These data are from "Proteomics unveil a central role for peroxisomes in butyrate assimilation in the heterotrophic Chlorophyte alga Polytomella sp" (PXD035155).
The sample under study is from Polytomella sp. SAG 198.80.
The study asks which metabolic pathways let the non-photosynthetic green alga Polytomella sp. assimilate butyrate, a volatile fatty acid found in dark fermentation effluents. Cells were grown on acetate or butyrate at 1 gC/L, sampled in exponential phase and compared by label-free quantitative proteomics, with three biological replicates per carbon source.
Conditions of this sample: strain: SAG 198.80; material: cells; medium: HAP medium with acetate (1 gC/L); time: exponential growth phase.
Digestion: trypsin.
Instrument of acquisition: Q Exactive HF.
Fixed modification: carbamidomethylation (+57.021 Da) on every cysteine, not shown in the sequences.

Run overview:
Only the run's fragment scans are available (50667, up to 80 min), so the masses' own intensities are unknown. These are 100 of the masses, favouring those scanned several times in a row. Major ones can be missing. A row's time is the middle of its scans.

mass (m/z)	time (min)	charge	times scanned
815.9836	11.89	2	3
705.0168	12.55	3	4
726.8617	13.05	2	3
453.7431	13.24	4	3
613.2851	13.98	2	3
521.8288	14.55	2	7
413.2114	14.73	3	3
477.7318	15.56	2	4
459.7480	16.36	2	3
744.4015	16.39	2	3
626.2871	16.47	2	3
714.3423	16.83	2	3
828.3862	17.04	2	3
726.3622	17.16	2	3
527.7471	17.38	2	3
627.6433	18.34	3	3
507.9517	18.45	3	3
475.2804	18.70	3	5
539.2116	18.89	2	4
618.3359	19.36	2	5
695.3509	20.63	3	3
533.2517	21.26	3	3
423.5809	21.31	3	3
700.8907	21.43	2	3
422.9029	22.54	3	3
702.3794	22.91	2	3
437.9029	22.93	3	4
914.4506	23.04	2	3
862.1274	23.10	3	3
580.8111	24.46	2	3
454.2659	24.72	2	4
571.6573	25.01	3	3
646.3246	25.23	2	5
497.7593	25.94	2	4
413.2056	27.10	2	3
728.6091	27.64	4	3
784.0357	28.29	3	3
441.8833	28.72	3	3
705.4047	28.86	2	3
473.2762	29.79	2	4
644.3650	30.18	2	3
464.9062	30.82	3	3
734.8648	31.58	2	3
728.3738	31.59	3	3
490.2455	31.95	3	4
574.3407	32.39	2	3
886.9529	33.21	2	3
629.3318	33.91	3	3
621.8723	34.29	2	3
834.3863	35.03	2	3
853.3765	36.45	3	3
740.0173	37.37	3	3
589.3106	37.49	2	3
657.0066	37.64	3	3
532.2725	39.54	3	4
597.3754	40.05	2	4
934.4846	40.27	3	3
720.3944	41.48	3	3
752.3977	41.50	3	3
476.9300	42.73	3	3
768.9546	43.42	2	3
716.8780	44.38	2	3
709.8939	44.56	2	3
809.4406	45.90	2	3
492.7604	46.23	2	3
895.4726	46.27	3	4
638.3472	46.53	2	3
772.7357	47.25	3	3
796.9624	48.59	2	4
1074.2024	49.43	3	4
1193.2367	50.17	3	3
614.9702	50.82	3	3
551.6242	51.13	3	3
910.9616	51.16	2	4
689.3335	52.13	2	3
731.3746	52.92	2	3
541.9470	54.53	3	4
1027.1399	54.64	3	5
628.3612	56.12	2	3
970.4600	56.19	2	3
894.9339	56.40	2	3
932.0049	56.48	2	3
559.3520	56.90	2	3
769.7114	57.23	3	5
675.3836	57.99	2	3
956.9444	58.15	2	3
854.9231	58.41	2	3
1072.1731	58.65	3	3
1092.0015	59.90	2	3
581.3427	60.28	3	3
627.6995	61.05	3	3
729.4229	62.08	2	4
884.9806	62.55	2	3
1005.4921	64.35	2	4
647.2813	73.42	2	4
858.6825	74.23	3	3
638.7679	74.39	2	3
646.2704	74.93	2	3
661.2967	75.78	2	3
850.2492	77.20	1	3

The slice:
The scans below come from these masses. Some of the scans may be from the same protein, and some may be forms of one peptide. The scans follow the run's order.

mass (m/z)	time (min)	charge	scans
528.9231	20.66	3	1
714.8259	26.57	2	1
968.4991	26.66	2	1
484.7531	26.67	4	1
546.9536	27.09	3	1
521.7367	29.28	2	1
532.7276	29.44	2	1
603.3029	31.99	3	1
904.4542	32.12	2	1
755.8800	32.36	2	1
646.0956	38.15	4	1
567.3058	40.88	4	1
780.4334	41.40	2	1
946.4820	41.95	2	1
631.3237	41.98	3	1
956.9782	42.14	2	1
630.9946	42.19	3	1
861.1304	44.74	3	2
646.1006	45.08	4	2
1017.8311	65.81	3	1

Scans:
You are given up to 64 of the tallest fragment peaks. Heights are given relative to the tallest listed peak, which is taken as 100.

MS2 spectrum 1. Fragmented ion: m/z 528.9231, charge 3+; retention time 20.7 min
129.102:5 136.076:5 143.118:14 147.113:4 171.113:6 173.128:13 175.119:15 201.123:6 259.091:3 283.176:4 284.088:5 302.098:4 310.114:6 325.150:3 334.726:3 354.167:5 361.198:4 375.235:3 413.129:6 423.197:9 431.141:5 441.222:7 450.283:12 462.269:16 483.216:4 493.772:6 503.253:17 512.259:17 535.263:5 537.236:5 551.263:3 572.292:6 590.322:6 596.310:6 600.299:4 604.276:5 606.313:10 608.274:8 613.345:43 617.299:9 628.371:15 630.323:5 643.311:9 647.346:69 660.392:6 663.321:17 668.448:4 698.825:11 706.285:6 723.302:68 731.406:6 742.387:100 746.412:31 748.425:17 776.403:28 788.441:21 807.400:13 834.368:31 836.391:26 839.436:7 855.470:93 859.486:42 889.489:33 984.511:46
Annotation: y1 +R = 175.119, y3 +FK = 450.283, y4 +Y = 613.345, y5 +E = 742.387, y6 +I = 855.470, y7 +E = 984.511, y10^2 +GDE = 643.311, b2 +AV = 171.113, y11-H2O^2 = 698.825, a2 = 143.118, int. EGD-H2O = 284.088, int. EGD = 302.098, int. EGDE = 431.141, imm. Y = 136.076
Match: AVEGDEEIEYFKR
Confidence in the match: high

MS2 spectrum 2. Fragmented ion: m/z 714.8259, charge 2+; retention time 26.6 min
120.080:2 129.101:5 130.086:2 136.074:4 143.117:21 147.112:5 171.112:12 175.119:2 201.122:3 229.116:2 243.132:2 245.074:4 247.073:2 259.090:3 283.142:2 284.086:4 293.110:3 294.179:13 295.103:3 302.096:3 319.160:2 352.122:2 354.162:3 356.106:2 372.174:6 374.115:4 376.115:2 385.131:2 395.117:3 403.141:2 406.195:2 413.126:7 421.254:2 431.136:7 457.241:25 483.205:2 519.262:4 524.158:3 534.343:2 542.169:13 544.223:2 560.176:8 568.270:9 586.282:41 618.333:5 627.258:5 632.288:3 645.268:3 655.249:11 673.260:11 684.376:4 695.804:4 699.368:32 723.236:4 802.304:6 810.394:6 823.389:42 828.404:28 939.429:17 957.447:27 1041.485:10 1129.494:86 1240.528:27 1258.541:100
Against scan 1, the neutral mass is about 156.11 Da lighter. The peaks in common include scan 1's b2. Shifted by that mass: scan 1's y3 to 294.179 (y2 here), y4 to 457.241 (y3 here), y5 to 586.282 (y4 here), y6 to 699.368 (y5 here), y7 to 828.404 (y6 here).
Annotation: y1 +K = 147.112, y2 +F = 294.179, y3 +Y = 457.241, y4 +E = 586.282, y5 +I = 699.368, y6 +E = 828.404, y7 +E = 957.447, y9 +GD = 1129.494, y10 +E = 1258.541, b2 +AV = 171.112, y1-H2O = 129.101, y1-NH3 = 130.086, y4-H2O = 568.270, y6-H2O = 810.394, y6-NH3^2 = 406.195, y10-H2O = 1240.528, a2 = 143.117, int. VE-CO = 201.122, int. VE = 229.116, int. EI = 243.132, int. DE = 245.074, int. EE = 259.090, int. EGD-H2O = 284.086, int. EY = 293.110, int. EGD = 302.096, int. EEI-H2O = 354.162, int. DEE-H2O = 356.106, int. EEI = 372.174, int. DEE = 374.115, int. EGDE = 431.136, imm. F = 120.080, imm. Y = 136.074
Match: AVEGDEEIEYFK
Confidence in the match: high

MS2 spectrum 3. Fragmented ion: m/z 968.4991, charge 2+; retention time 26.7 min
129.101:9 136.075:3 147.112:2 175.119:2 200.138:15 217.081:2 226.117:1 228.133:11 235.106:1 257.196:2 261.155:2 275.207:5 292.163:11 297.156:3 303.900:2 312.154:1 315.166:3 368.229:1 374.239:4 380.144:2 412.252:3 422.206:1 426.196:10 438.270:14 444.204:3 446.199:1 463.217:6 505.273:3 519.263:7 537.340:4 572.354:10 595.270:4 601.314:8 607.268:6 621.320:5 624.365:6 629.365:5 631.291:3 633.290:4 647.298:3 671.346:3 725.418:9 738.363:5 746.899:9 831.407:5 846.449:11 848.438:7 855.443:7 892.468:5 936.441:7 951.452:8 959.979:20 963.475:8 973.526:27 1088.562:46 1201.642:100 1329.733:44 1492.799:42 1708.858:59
Annotation: y1 +K = 147.112, y2 +K = 275.207, y3 +Y = 438.270, y4 +V = 537.340, y5 +S = 624.365, y6 +T = 725.418, y8 +TF = 973.526, y9 +D = 1088.562, y10 +L = 1201.642, y10^2 = 601.314, y11 +K = 1329.733, y12 +Y = 1492.799, y12^2 = 746.899, y14 +SE = 1708.858, b2 +NI = 228.133, b3 +S = 315.166, b4 +E = 444.204, b5 +Y = 607.268, b7 +KL = 848.438, b8 +D = 963.475, b14^2 = 831.407, y1-H2O = 129.101, y2-H2O = 257.196, y7-NH3 = 855.443, b3-H2O = 297.156, b4-H2O = 426.196, a2 = 200.138, precursor-NH3^2 = 959.979, int. SE = 217.081, int. YK = 292.163, int. SEY = 380.144, imm. Y = 136.075
Match: NISEYKLDTFTSVYKK
Confidence in the match: high

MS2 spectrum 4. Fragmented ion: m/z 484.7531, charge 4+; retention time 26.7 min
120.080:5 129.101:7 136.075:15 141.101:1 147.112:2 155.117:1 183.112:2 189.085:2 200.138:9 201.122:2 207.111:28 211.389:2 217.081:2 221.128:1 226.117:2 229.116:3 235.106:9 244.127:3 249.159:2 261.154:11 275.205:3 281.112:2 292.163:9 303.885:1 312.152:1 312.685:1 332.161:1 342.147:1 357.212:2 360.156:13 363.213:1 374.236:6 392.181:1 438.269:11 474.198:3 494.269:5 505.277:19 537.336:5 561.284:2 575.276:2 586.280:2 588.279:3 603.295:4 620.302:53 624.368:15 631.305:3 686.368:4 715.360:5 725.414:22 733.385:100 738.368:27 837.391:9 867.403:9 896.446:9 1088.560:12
The same neutral mass as scan 3, at another charge and at about the same time. Shared peaks include scan 3's y1, y2, y3, y4, y5, y6 and y9.
Annotation: y1 +K = 147.112, y2 +K = 275.205, y3 +Y = 438.269, y4 +V = 537.336, y5 +S = 624.368, y5^2 = 312.685, y6 +T = 725.414, y6^2 = 363.213, y9 +DTF = 1088.560, y1-H2O = 129.101, a2 = 200.138, int. KLD = 357.212, imm. F = 120.080, imm. Y = 136.075
Match: NISEYKLDTFTSVYKK
Confidence in the match: fairly high

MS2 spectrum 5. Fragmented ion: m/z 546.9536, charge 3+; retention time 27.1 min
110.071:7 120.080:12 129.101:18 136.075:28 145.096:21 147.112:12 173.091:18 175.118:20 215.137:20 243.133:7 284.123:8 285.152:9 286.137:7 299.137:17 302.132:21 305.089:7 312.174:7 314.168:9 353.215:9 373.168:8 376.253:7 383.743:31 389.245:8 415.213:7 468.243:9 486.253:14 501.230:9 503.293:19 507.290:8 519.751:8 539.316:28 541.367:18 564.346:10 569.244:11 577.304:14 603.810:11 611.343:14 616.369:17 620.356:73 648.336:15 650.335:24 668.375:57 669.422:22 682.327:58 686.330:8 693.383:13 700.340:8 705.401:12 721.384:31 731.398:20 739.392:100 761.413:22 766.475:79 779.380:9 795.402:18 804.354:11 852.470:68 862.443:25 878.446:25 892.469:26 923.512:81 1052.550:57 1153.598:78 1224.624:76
Annotation: y1 +K = 147.112, y3 +TK = 376.253, y4 +Y = 539.316, y6 +AE = 739.392, y7 +L = 852.470, y8 +A = 923.512, y9 +E = 1052.550, y10 +T = 1153.598, y10^2 = 577.304, y11 +A = 1224.624, b2 +TA = 173.091, b3 +E = 302.132, b4 +I = 415.213, b5 +A = 486.253, y1-H2O = 129.101, y6-H2O = 721.384, y11-H2O^2 = 603.810, b3-H2O = 284.123, b5-H2O = 468.243, a2 = 145.096, int. EI-CO = 215.137, int. EI = 243.133, int. AEI = 314.168, int. ATEA = 373.168, imm. Y = 136.075
Match: TAEIATEALAEYTKK
Confidence in the match: high

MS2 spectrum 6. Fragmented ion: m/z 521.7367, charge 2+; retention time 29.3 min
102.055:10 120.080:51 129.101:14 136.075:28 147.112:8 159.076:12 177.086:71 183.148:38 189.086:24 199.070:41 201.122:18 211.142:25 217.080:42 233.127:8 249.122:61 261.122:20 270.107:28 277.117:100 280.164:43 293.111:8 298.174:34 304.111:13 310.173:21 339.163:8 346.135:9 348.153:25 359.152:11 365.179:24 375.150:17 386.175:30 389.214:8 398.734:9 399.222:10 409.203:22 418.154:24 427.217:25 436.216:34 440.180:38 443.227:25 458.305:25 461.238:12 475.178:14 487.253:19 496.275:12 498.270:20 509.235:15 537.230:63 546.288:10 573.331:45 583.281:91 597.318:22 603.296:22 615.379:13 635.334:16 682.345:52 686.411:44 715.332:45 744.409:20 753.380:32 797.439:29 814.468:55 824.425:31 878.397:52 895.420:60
Annotation: y2 +SA = 177.086, y6 = 603.296, b2 +FE = 277.117, b3 +Y = 440.180, b4 +P = 537.230, y2-H2O = 159.076, y4-H2O = 375.150, a2 = 249.122, a4 = 509.235, int. PIS-H2O = 280.164, int. PIS = 298.174, int. SES = 304.111, int. PISE = 427.217, int. YPIS = 461.238, imm. E = 102.055, imm. F = 120.080, imm. Y = 136.075
Match: FEYPISESA
Confidence in the match: medium

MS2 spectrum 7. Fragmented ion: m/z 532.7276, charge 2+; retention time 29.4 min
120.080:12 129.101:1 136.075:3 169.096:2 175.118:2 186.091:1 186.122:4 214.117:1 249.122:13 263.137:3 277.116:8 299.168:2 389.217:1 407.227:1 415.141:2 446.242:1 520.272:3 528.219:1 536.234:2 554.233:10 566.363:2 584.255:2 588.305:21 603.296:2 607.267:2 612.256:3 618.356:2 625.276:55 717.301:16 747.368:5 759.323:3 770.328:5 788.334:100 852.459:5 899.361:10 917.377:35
Annotation: y4 = 415.141, y5 +I = 528.219, y6 +P = 625.276, y7 +Y = 788.334, y8 +E = 917.377, b2 +FE = 277.116, y6-H2O = 607.267, y7-H2O = 770.328, y8-H2O = 899.361, a2 = 249.122, imm. F = 120.080, imm. Y = 136.075
Match: FEYPISESA, carrying a sodium ion in place of a proton (+21.982 Da) at an undetermined site
Confidence in the match: fairly high

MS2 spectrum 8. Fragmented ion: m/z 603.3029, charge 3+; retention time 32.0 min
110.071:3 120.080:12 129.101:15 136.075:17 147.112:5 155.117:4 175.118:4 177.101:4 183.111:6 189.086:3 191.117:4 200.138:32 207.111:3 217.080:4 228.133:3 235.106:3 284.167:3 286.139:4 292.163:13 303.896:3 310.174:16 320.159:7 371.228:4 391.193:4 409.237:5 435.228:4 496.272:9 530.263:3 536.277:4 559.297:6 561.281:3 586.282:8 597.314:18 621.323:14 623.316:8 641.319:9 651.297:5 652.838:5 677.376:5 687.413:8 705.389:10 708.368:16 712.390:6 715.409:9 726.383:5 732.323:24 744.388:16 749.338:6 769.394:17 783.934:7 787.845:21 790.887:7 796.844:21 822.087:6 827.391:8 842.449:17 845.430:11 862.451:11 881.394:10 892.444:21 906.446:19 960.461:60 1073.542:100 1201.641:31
Compared with scan 4, the neutral mass is about 128.10 Da lighter. The peaks in common include that scan's y1. Moved by the same mass: scan 4's y3 to 310.174 (y2 here), y4 to 409.237 (y3 here), y5 to 496.272 (y4 here), y6 to 597.314 (y5 here), y9 to 960.461 (y8 here).
Annotation: y1 +K = 147.112, y2 +Y = 310.174, y3 +V = 409.237, y4 +S = 496.272, y5 +T = 597.314, y6 +F = 744.388, y7 +T = 845.430, y8 +D = 960.461, y9 +L = 1073.542, y10 +K = 1201.641, y13^2 +SEY = 790.887, b2 +NI = 228.133, y1-H2O = 129.101, y2-H2O = 292.163, y6-H2O = 726.383, a2 = 200.138, int. TS = 189.086, int. SE = 217.080, imm. F = 120.080, imm. Y = 136.075
Match: NISEYKLDTFTSVYK
Confidence in the match: high

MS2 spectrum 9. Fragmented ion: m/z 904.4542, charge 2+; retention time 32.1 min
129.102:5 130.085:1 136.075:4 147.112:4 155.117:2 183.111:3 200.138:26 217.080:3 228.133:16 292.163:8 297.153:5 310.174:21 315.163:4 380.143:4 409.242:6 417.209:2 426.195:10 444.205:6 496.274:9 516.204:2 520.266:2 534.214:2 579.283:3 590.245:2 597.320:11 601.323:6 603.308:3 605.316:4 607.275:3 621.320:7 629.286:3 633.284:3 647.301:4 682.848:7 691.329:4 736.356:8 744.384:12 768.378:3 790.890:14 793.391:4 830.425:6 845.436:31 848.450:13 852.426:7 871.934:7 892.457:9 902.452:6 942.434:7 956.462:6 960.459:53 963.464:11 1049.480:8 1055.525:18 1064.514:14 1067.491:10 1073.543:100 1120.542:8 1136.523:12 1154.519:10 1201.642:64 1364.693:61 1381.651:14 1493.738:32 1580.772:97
The same neutral mass as scan 8, at another charge and at about the same time. Shared peaks include that scan's y4, y5, y6, y7, y8, y9, y10 and y13^2.
Annotation: y1 +K = 147.112, y2 +Y = 310.174, y3 +V = 409.242, y4 +S = 496.274, y5 +T = 597.320, y6 +F = 744.384, y7 +T = 845.436, y8 +D = 960.459, y9 +L = 1073.543, y10 +K = 1201.642, y10^2 = 601.323, y11 +Y = 1364.693, y11^2 = 682.848, y12 +E = 1493.738, y13 +S = 1580.772, y13^2 = 790.890, b2 +NI = 228.133, b3 +S = 315.163, b4 +E = 444.205, b5 +Y = 607.275, b7 +KL = 848.450, b8 +D = 963.464, b9 +T = 1064.514, y1-H2O = 129.102, y1-NH3 = 130.085, y2-H2O = 292.163, y9-H2O = 1055.525, b3-H2O = 297.153, b4-H2O = 426.195, b5-NH3 = 590.245, b7-H2O = 830.425, b12-H2O = 1381.651, b12-H2O^2 = 691.329, a2 = 200.138, int. SE = 217.080, int. SEY = 380.143, imm. Y = 136.075
Match: NISEYKLDTFTSVYK
Confidence in the match: high

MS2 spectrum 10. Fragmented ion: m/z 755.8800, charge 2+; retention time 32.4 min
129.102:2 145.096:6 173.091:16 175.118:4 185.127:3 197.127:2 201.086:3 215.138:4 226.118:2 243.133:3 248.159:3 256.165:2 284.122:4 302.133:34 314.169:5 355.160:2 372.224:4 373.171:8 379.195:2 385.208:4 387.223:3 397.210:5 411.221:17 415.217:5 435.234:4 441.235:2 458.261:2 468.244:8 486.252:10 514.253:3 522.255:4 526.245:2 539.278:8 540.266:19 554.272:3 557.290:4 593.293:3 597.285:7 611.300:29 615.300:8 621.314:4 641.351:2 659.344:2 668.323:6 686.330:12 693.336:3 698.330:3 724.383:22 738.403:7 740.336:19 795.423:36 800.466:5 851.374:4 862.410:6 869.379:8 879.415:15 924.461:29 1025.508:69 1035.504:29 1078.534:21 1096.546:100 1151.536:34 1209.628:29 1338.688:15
Compared with scan 5, the neutral mass is about 128.09 Da lighter. Shared peaks include scan 5's b2, b3, b4 and b5. Moved by the same mass: scan 5's y3 to 248.159 (y2 here), y4 to 411.221 (y3 here), y6 to 611.300 (y5 here), y7 to 724.383 (y6 here), y8 to 795.423 (y7 here).
Annotation: y2 +TK = 248.159, y3 +Y = 411.221, y4 +E = 540.266, y5 +A = 611.300, y6 +L = 724.383, y7 +A = 795.423, y8 +E = 924.461, y9 +T = 1025.508, y10 +A = 1096.546, y11 +I = 1209.628, b2 +TA = 173.091, b3 +E = 302.133, b4 +I = 415.217, b5 +A = 486.252, y1-H2O = 129.102, y4-H2O = 522.255, y5-H2O = 593.293, y10-H2O = 1078.534, b3-H2O = 284.122, b4-H2O = 397.210, b5-H2O = 468.244, b7-H2O = 698.330, a2 = 145.096, a4 = 387.223, a5 = 458.261, int. IA = 185.127, int. AE = 201.086, int. EI-CO = 215.138, int. EI = 243.133, int. ALA = 256.165, int. AEI = 314.169, int. ATEA = 373.171, int. AEIA = 385.208
Match: TAEIATEALAEYTK
Confidence in the match: high

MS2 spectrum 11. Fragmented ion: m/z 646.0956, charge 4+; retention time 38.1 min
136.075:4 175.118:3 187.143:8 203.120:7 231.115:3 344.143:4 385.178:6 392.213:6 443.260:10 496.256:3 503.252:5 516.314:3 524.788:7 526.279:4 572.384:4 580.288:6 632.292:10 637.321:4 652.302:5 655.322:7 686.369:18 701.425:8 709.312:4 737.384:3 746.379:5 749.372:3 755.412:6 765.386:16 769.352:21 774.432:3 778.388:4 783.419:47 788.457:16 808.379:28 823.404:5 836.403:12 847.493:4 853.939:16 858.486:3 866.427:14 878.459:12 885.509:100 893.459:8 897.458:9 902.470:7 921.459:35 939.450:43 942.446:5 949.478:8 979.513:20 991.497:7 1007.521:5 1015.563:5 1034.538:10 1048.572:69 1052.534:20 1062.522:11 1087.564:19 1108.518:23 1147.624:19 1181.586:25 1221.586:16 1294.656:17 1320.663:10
Annotation: y1 +R = 175.118, y5 = 572.384, y6 +E = 701.425, y7 +S = 788.457, y8 +P = 885.509, y8^2 = 443.260, y9 +Y = 1048.572, y9^2 = 524.788, y15^2 = 858.486, b8 = 866.427, b9 +I = 979.513, a2 = 187.143, imm. Y = 136.075
Match: TLTAVHENILNDLVYPSEIVGKR
Confidence in the match: fairly high

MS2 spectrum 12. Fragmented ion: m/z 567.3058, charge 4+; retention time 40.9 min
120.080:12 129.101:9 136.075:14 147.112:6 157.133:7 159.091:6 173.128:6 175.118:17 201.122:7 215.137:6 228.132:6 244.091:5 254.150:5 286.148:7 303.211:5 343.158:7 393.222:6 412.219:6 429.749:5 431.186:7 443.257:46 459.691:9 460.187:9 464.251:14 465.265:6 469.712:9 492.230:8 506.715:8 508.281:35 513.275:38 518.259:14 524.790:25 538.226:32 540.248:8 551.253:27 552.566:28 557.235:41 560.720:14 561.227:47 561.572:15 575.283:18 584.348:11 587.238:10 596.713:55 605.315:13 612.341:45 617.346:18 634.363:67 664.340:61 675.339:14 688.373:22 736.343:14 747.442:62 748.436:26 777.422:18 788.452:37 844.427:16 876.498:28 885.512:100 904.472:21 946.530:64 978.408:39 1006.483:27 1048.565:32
Compared with scan 11, the neutral mass is about 315.16 Da lighter. The peaks in common include that scan's y1, y7, y8, y8^2, y9 and y9^2. Shifted by that mass: that scan's b9 to 664.340 (b6 here).
Annotation: y1 +R = 175.118, y2 +K = 303.211, y7 = 788.452, y8 +P = 885.512, y8^2 = 443.257, y9 +Y = 1048.565, y9^2 = 524.790, y12^2 +DLV = 688.373, b5 = 551.253, b6 +I = 664.340, b7 +L = 777.422, b9 +ND = 1006.483, b16^2 = 904.472, int. LND = 343.158, imm. Y = 136.075
Match: AVHENILNDLVYPSEIVGKR
Confidence in the match: high

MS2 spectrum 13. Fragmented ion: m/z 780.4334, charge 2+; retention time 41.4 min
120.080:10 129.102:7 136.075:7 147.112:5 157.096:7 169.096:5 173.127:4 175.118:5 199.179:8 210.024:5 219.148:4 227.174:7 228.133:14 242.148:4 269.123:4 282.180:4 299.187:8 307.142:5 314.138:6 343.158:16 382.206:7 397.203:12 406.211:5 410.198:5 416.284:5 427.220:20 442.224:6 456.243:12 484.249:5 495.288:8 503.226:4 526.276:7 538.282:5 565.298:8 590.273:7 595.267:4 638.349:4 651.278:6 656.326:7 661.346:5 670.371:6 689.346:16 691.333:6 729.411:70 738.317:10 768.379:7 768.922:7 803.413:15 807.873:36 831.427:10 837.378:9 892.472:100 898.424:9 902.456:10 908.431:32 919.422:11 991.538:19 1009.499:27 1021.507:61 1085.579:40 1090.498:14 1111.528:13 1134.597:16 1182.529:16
Annotation: y1 +K = 147.112, y4 +IVG = 416.284, y7 +PSE = 729.411, y8 +Y = 892.472, y9 +V = 991.538, b2 +IL = 227.174, b4 +ND = 456.243, y1-H2O = 129.102, a2 = 199.179, int. LND = 343.158, int. NDLV = 442.224, imm. Y = 136.075
Match: ILNDLVYPSEIVGK
Confidence in the match: high

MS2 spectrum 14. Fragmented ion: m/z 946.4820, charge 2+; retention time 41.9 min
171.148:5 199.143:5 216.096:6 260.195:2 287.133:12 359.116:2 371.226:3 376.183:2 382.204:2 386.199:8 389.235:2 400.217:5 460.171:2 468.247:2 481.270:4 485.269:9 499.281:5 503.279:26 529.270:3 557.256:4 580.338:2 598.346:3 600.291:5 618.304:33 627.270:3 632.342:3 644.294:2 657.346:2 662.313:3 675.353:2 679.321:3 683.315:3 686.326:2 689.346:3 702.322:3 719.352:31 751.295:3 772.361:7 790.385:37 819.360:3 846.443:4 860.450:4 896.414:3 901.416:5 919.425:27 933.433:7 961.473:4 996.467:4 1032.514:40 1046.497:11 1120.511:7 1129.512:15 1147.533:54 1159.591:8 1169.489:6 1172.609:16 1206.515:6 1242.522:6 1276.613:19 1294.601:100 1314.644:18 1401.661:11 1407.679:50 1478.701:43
Annotation: y2 +LK = 260.195, y3 +E = 389.235, y4 +N = 503.279, y5 +N(deam) = 618.304, y6 +T = 719.352, y7 +A = 790.385, y8 +E = 919.425, y9 +L = 1032.514, y10 +D = 1147.533, y11 +F = 1294.601, y12 +L = 1407.679, b2 +VV = 199.143, b5 +SQA = 485.269, b6 +L = 598.346, b8 +FD = 860.450, y3-H2O = 371.226, y5-H2O = 600.291, y6-NH3 = 702.322, y8-H2O = 901.416, y10-H2O = 1129.512, y11-H2O = 1276.613, b5-NH3 = 468.247, b6-H2O = 580.338, a2 = 171.148, int. SQ = 216.096, int. SQA = 287.133, int. N(deam)NE = 359.116, int. LFD = 376.183, int. VSQA = 386.199, int. SQAL = 400.217
Match: VVSQALFDLEATN(deam)NELK
Confidence in the match: fairly high
Other possibilities: VVSQALFDLEATNN(deam)ELK (very low)

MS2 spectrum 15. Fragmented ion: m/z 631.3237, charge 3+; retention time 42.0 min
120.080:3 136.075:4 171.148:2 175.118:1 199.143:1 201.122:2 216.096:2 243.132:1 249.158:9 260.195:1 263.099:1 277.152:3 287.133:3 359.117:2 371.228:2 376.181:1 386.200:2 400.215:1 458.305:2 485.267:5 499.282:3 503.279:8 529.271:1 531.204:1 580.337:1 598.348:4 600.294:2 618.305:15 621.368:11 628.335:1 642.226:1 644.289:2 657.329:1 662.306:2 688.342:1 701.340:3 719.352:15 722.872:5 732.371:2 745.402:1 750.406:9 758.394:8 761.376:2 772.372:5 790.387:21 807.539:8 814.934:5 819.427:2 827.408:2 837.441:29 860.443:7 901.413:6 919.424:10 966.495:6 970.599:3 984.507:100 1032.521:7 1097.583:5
Same neutral mass as scan 14, at another charge and at about the same time. Shared peaks include scan 14's b8, y2, y4, y5, y6, y7, y8 and y9.
Annotation: y2 +LK = 260.195, y4 +NE = 503.279, y5 +N(deam) = 618.305, y6 +T = 719.352, y7 +A = 790.387, y8 +E = 919.424, y9 +L = 1032.521, b2 +VV = 199.143, b5 +SQA = 485.267, b6 +L = 598.348, b8 +FD = 860.443, y3-H2O = 371.228, y5-H2O = 600.294, y6-H2O = 701.340, y7-H2O = 772.372, y8-H2O = 901.413, b6-H2O = 580.337, a2 = 171.148, int. SQA = 287.133, int. N(deam)NE = 359.117, int. LFD = 376.181, int. VSQA = 386.200, int. SQAL = 400.215, imm. F = 120.080
Match: VVSQALFDLEATN(deam)NELK
Confidence in the match: fairly high

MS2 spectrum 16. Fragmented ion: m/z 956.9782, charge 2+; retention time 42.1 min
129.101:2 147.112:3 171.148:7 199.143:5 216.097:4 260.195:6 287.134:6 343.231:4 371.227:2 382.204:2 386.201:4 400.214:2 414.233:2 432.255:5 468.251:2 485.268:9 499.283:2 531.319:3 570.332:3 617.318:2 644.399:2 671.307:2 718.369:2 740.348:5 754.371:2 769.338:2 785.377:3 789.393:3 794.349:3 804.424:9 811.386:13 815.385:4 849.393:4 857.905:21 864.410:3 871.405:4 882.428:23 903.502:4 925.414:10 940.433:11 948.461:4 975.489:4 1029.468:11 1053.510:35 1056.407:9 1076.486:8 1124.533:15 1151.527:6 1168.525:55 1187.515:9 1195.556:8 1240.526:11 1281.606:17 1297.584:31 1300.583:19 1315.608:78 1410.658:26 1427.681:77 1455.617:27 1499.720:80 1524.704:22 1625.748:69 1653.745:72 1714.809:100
Relative to scan 14, this peptide measures about 20.99 Da heavier. Shared peaks include scan 14's b2, b5 and y2. Moved by the same mass: scan 14's y8 to 940.433, y9 to 1053.510, y10 to 1168.525, y11 to 1315.608.
Annotation: y1 +K = 147.112, y2 +L = 260.195, y5 +NNE = 617.318, y6 +T = 718.369, y7 +A = 789.393, y8 +E(na) = 940.433, y9 +L = 1053.510, y10 +D = 1168.525, y11 +F = 1315.608, y13 +AL = 1499.720, y15 +SQ = 1714.809, y15^2 = 857.905, b2 +VV = 199.143, b4 +SQ = 414.233, b5 +A = 485.268, b10 = 1124.533, b13 +ATN = 1410.658, b14 +N = 1524.704, b15 +E = 1653.745, y1-H2O = 129.101, y3-H2O = 371.227, y10-NH3 = 1151.527, y11-H2O = 1297.584, y15-NH3^2 = 849.393, b5-NH3 = 468.251, a2 = 171.148, precursor-NH3^2 = 948.461, int. SQ = 216.097, int. SQA = 287.134, int. VSQA = 386.201, int. SQAL = 400.214
Match: VVSQALFDLEATNNELK + a sodium ion in place of a proton (+21.982 Da) (site open)
Confidence in the match: fairly high

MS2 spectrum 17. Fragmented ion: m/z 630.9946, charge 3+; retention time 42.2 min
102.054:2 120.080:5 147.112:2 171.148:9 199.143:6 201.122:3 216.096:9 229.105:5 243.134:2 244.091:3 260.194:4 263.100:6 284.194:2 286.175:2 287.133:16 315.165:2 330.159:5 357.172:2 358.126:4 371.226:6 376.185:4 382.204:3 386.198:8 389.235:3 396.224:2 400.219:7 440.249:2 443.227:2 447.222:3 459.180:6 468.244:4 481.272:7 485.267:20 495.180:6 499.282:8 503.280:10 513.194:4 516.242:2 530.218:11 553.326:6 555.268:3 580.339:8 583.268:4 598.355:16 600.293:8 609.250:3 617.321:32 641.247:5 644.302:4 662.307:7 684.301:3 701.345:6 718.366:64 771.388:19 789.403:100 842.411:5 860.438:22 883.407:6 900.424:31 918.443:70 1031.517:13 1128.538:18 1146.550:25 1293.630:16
Against scan 15, the neutral mass is about 0.99 Da lighter. Recurring here: scan 15's b2, b5, b6, b8, y2 and y4. Shifted by that mass: scan 15's y5 to 617.321, y6 to 718.366, y7 to 789.403, y8 to 918.443, y9 to 1031.517.
Annotation: y1 +K = 147.112, y2 +L = 260.194, y3 +E = 389.235, y4 +N = 503.280, y5 +N = 617.321, y6 +T = 718.366, y7 +A = 789.403, y8 +E = 918.443, y9 +L = 1031.517, y10 +D = 1146.550, y11 +F = 1293.630, b2 +VV = 199.143, b3 +S = 286.175, b5 +QA = 485.267, b6 +L = 598.355, b8 +FD = 860.438, y3-H2O = 371.226, y4-H2O^2 = 243.134, y5-NH3 = 600.293, y6-NH3 = 701.345, y7-H2O = 771.388, y7-H2O^2 = 386.198, y8-H2O = 900.424, y10-H2O = 1128.538, b4-H2O = 396.224, b5-NH3 = 468.244, b6-H2O = 580.339, a2 = 171.148, int. SQ = 216.096, int. NE = 244.091, int. FD = 263.100, int. SQA = 287.133, int. VSQ = 315.165, int. NEL = 357.172, int. LFD = 376.185, int. SQAL = 400.219, int. ALFD = 447.222, int. TNNE = 459.180, imm. E = 102.054, imm. F = 120.080
Match: VVSQALFDLEATNNELK
Confidence in the match: high

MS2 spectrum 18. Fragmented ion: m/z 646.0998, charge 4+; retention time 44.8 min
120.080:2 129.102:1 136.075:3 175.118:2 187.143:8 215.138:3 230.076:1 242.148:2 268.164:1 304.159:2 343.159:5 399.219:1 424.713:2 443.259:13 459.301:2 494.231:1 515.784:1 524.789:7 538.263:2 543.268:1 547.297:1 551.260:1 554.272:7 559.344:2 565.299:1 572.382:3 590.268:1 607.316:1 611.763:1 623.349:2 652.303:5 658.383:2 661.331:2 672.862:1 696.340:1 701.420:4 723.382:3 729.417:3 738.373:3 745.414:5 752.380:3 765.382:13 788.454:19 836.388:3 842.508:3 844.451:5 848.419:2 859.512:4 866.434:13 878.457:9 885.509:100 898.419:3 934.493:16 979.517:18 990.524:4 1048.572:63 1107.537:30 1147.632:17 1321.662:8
Same precursor as scan 11, but 7 min later. Shared peaks include scan 11's y1, y5, y6, y7, y8, y8^2, y9 and y9^2.
Annotation: y1 +R = 175.118, y4 +VGK = 459.301, y5 +I = 572.382, y6 +E = 701.420, y7 +S = 788.454, y8 +P = 885.509, y8^2 = 443.259, y9 +Y = 1048.572, y9^2 = 524.789, y10 +V = 1147.632, b2 +TL = 215.138, b6 = 623.349, b7 +E = 752.380, b8 +N = 866.434, b9 +I = 979.517, b12 +LND = 1321.662, b12^2 = 661.331, y9-H2O^2 = 515.784, b8-H2O = 848.419, b8-H2O^2 = 424.713, a2 = 187.143, int. ND = 230.076, int. LND = 343.159, int. EIVG = 399.219, int. HENI = 494.231, imm. Y = 136.075
Match: TLTAVHENILNDLVYPSEIVGKR
Confidence in the match: high

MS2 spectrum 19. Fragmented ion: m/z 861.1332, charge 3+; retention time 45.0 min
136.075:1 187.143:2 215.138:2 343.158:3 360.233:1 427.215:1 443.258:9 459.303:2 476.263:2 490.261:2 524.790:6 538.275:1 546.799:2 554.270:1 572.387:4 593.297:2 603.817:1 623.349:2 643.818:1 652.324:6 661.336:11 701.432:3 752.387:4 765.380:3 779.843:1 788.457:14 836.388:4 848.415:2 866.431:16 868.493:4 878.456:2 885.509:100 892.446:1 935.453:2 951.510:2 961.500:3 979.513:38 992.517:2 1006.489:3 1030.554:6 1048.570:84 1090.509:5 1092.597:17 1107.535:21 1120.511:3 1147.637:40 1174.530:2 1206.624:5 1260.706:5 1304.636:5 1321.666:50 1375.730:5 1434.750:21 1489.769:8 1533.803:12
The same neutral mass as scan 18, at another charge and at about the same time. The peaks in common include scan 18's y5, y6, y7, y8, y8^2, y9, y9^2 and y10.
Annotation: y3 +GKR = 360.233, y4 +V = 459.303, y5 +I = 572.387, y6 +E = 701.432, y7 +S = 788.457, y8 +P = 885.509, y8^2 = 443.258, y9 +Y = 1048.570, y9^2 = 524.790, y10 +V = 1147.637, b2 +TL = 215.138, b6 = 623.349, b7 +E = 752.387, b8 +N = 866.431, b9 +I = 979.513, b9^2 = 490.261, b10 +L = 1092.597, b10^2 = 546.799, b11^2 +N = 603.817, b12 +D = 1321.666, b12^2 = 661.336, b13 +L = 1434.750, b14 +V = 1533.803, y9-H2O = 1030.554, b8-H2O = 848.415, b9-H2O = 961.500, b12-NH3 = 1304.636, a2 = 187.143, int. LND = 343.158, int. PSEI = 427.215, imm. Y = 136.075
Match: TLTAVHENILNDLVYPSEIVGKR
Confidence in the match: high

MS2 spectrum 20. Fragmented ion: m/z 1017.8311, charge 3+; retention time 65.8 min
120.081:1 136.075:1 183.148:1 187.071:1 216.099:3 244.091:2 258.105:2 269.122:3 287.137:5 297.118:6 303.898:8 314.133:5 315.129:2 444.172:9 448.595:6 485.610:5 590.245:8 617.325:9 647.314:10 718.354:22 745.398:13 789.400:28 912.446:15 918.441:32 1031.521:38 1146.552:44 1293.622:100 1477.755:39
Relative to scan 17, the neutral mass is about 1160.51 Da heavier. Shared peaks include that scan's y5, y6, y7, y8, y9, y10 and y11.
Annotation: y5 = 617.325, y6 +T = 718.354, y7 +A = 789.400, y8 +E = 918.441, y9 +L = 1031.521, y10 +D = 1146.552, y11 +F = 1293.622, y11^2 = 647.314, y13 +AL = 1477.755, b2 +EG = 187.071, b3 +G = 244.091, b4 +A = 315.129, b5 +E = 444.172, b4-H2O = 297.118, a3 = 216.099, int. GAE = 258.105, int. PTD = 314.133, int. PTDFE = 590.245, imm. F = 120.081
Match: EGGAEPTDFEKVVSQALFDLEATNNELK
Confidence in the match: fairly high

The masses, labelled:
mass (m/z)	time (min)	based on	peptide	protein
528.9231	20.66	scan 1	AVEGDEEIEYFKR	XRRM domain-containing protein (A0A6U0U6J6)
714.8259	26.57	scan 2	AVEGDEEIEYFK	XRRM domain-containing protein (A0A6U0U6J6)
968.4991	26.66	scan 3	NISEYKLDTFTSVYKK	40S ribosomal protein S7 (A0A7S0YU64)
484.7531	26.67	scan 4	NISEYKLDTFTSVYKK	40S ribosomal protein S7 (A0A7S0YU64)
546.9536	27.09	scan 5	TAEIATEALAEYTKK	XRRM domain-containing protein (A0A6U0U6J6)
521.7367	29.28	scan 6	FEYPISESA (uncertain)	40S ribosomal protein S7 (A0A7S0YU64), if the peptide is right
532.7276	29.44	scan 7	FEYPISESA, carrying a sodium ion in place of a proton (+21.982 Da) at an undetermined site	40S ribosomal protein S7 (A0A7S0YU64)
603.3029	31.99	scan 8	NISEYKLDTFTSVYK	40S ribosomal protein S7 (A0A7S0YU64)
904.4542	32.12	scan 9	NISEYKLDTFTSVYK	40S ribosomal protein S7 (A0A7S0YU64)
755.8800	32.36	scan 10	TAEIATEALAEYTK	XRRM domain-containing protein (A0A6U0U6J6)
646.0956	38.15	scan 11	TLTAVHENILNDLVYPSEIVGKR	40S ribosomal protein S7 (A0A7S0YU64)
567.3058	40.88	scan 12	AVHENILNDLVYPSEIVGKR	40S ribosomal protein S7 (A0A7S0YU64)
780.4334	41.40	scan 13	ILNDLVYPSEIVGK	40S ribosomal protein S7 (A0A7S0YU64)
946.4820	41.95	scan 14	VVSQALFDLEATN(deam)NELK (site uncertain)	40S ribosomal protein S7 (A0A7S0YU64)
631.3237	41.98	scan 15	VVSQALFDLEATN(deam)NELK	40S ribosomal protein S7 (A0A7S0YU64)
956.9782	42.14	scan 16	VVSQALFDLEATNNELK plus a sodium ion in place of a proton (+21.982 Da), site not determined	40S ribosomal protein S7 (A0A7S0YU64)
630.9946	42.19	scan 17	VVSQALFDLEATNNELK	40S ribosomal protein S7 (A0A7S0YU64)
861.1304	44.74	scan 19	TLTAVHENILNDLVYPSEIVGKR	40S ribosomal protein S7 (A0A7S0YU64)
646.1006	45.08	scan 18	TLTAVHENILNDLVYPSEIVGKR	40S ribosomal protein S7 (A0A7S0YU64)
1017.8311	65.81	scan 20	EGGAEPTDFEKVVSQALFDLEATNNELK	40S ribosomal protein S7 (A0A7S0YU64)

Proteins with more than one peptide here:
- Scans 1, 2, 5 and 10: 4 peptides of XRRM domain-containing protein (PPAR00522_LOCUS3562, A0A6U0U6J6, Polytomella parva). These scans cover residues 62-76 and 90-102 of its 156 residues.
- Scans 3, 4, 7, 8, 9, 11, 12, 13, 14, 15, 16, 17, 18, 19 and 20: 8 peptides of 40S ribosomal protein S7 (PPAR00522_LOCUS22298, A0A7S0YU64, Polytomella parva). These scans cover residues 10-37, 116-138, 159-174 and 182-190 of its 190 residues. Scan 6 may belong here too.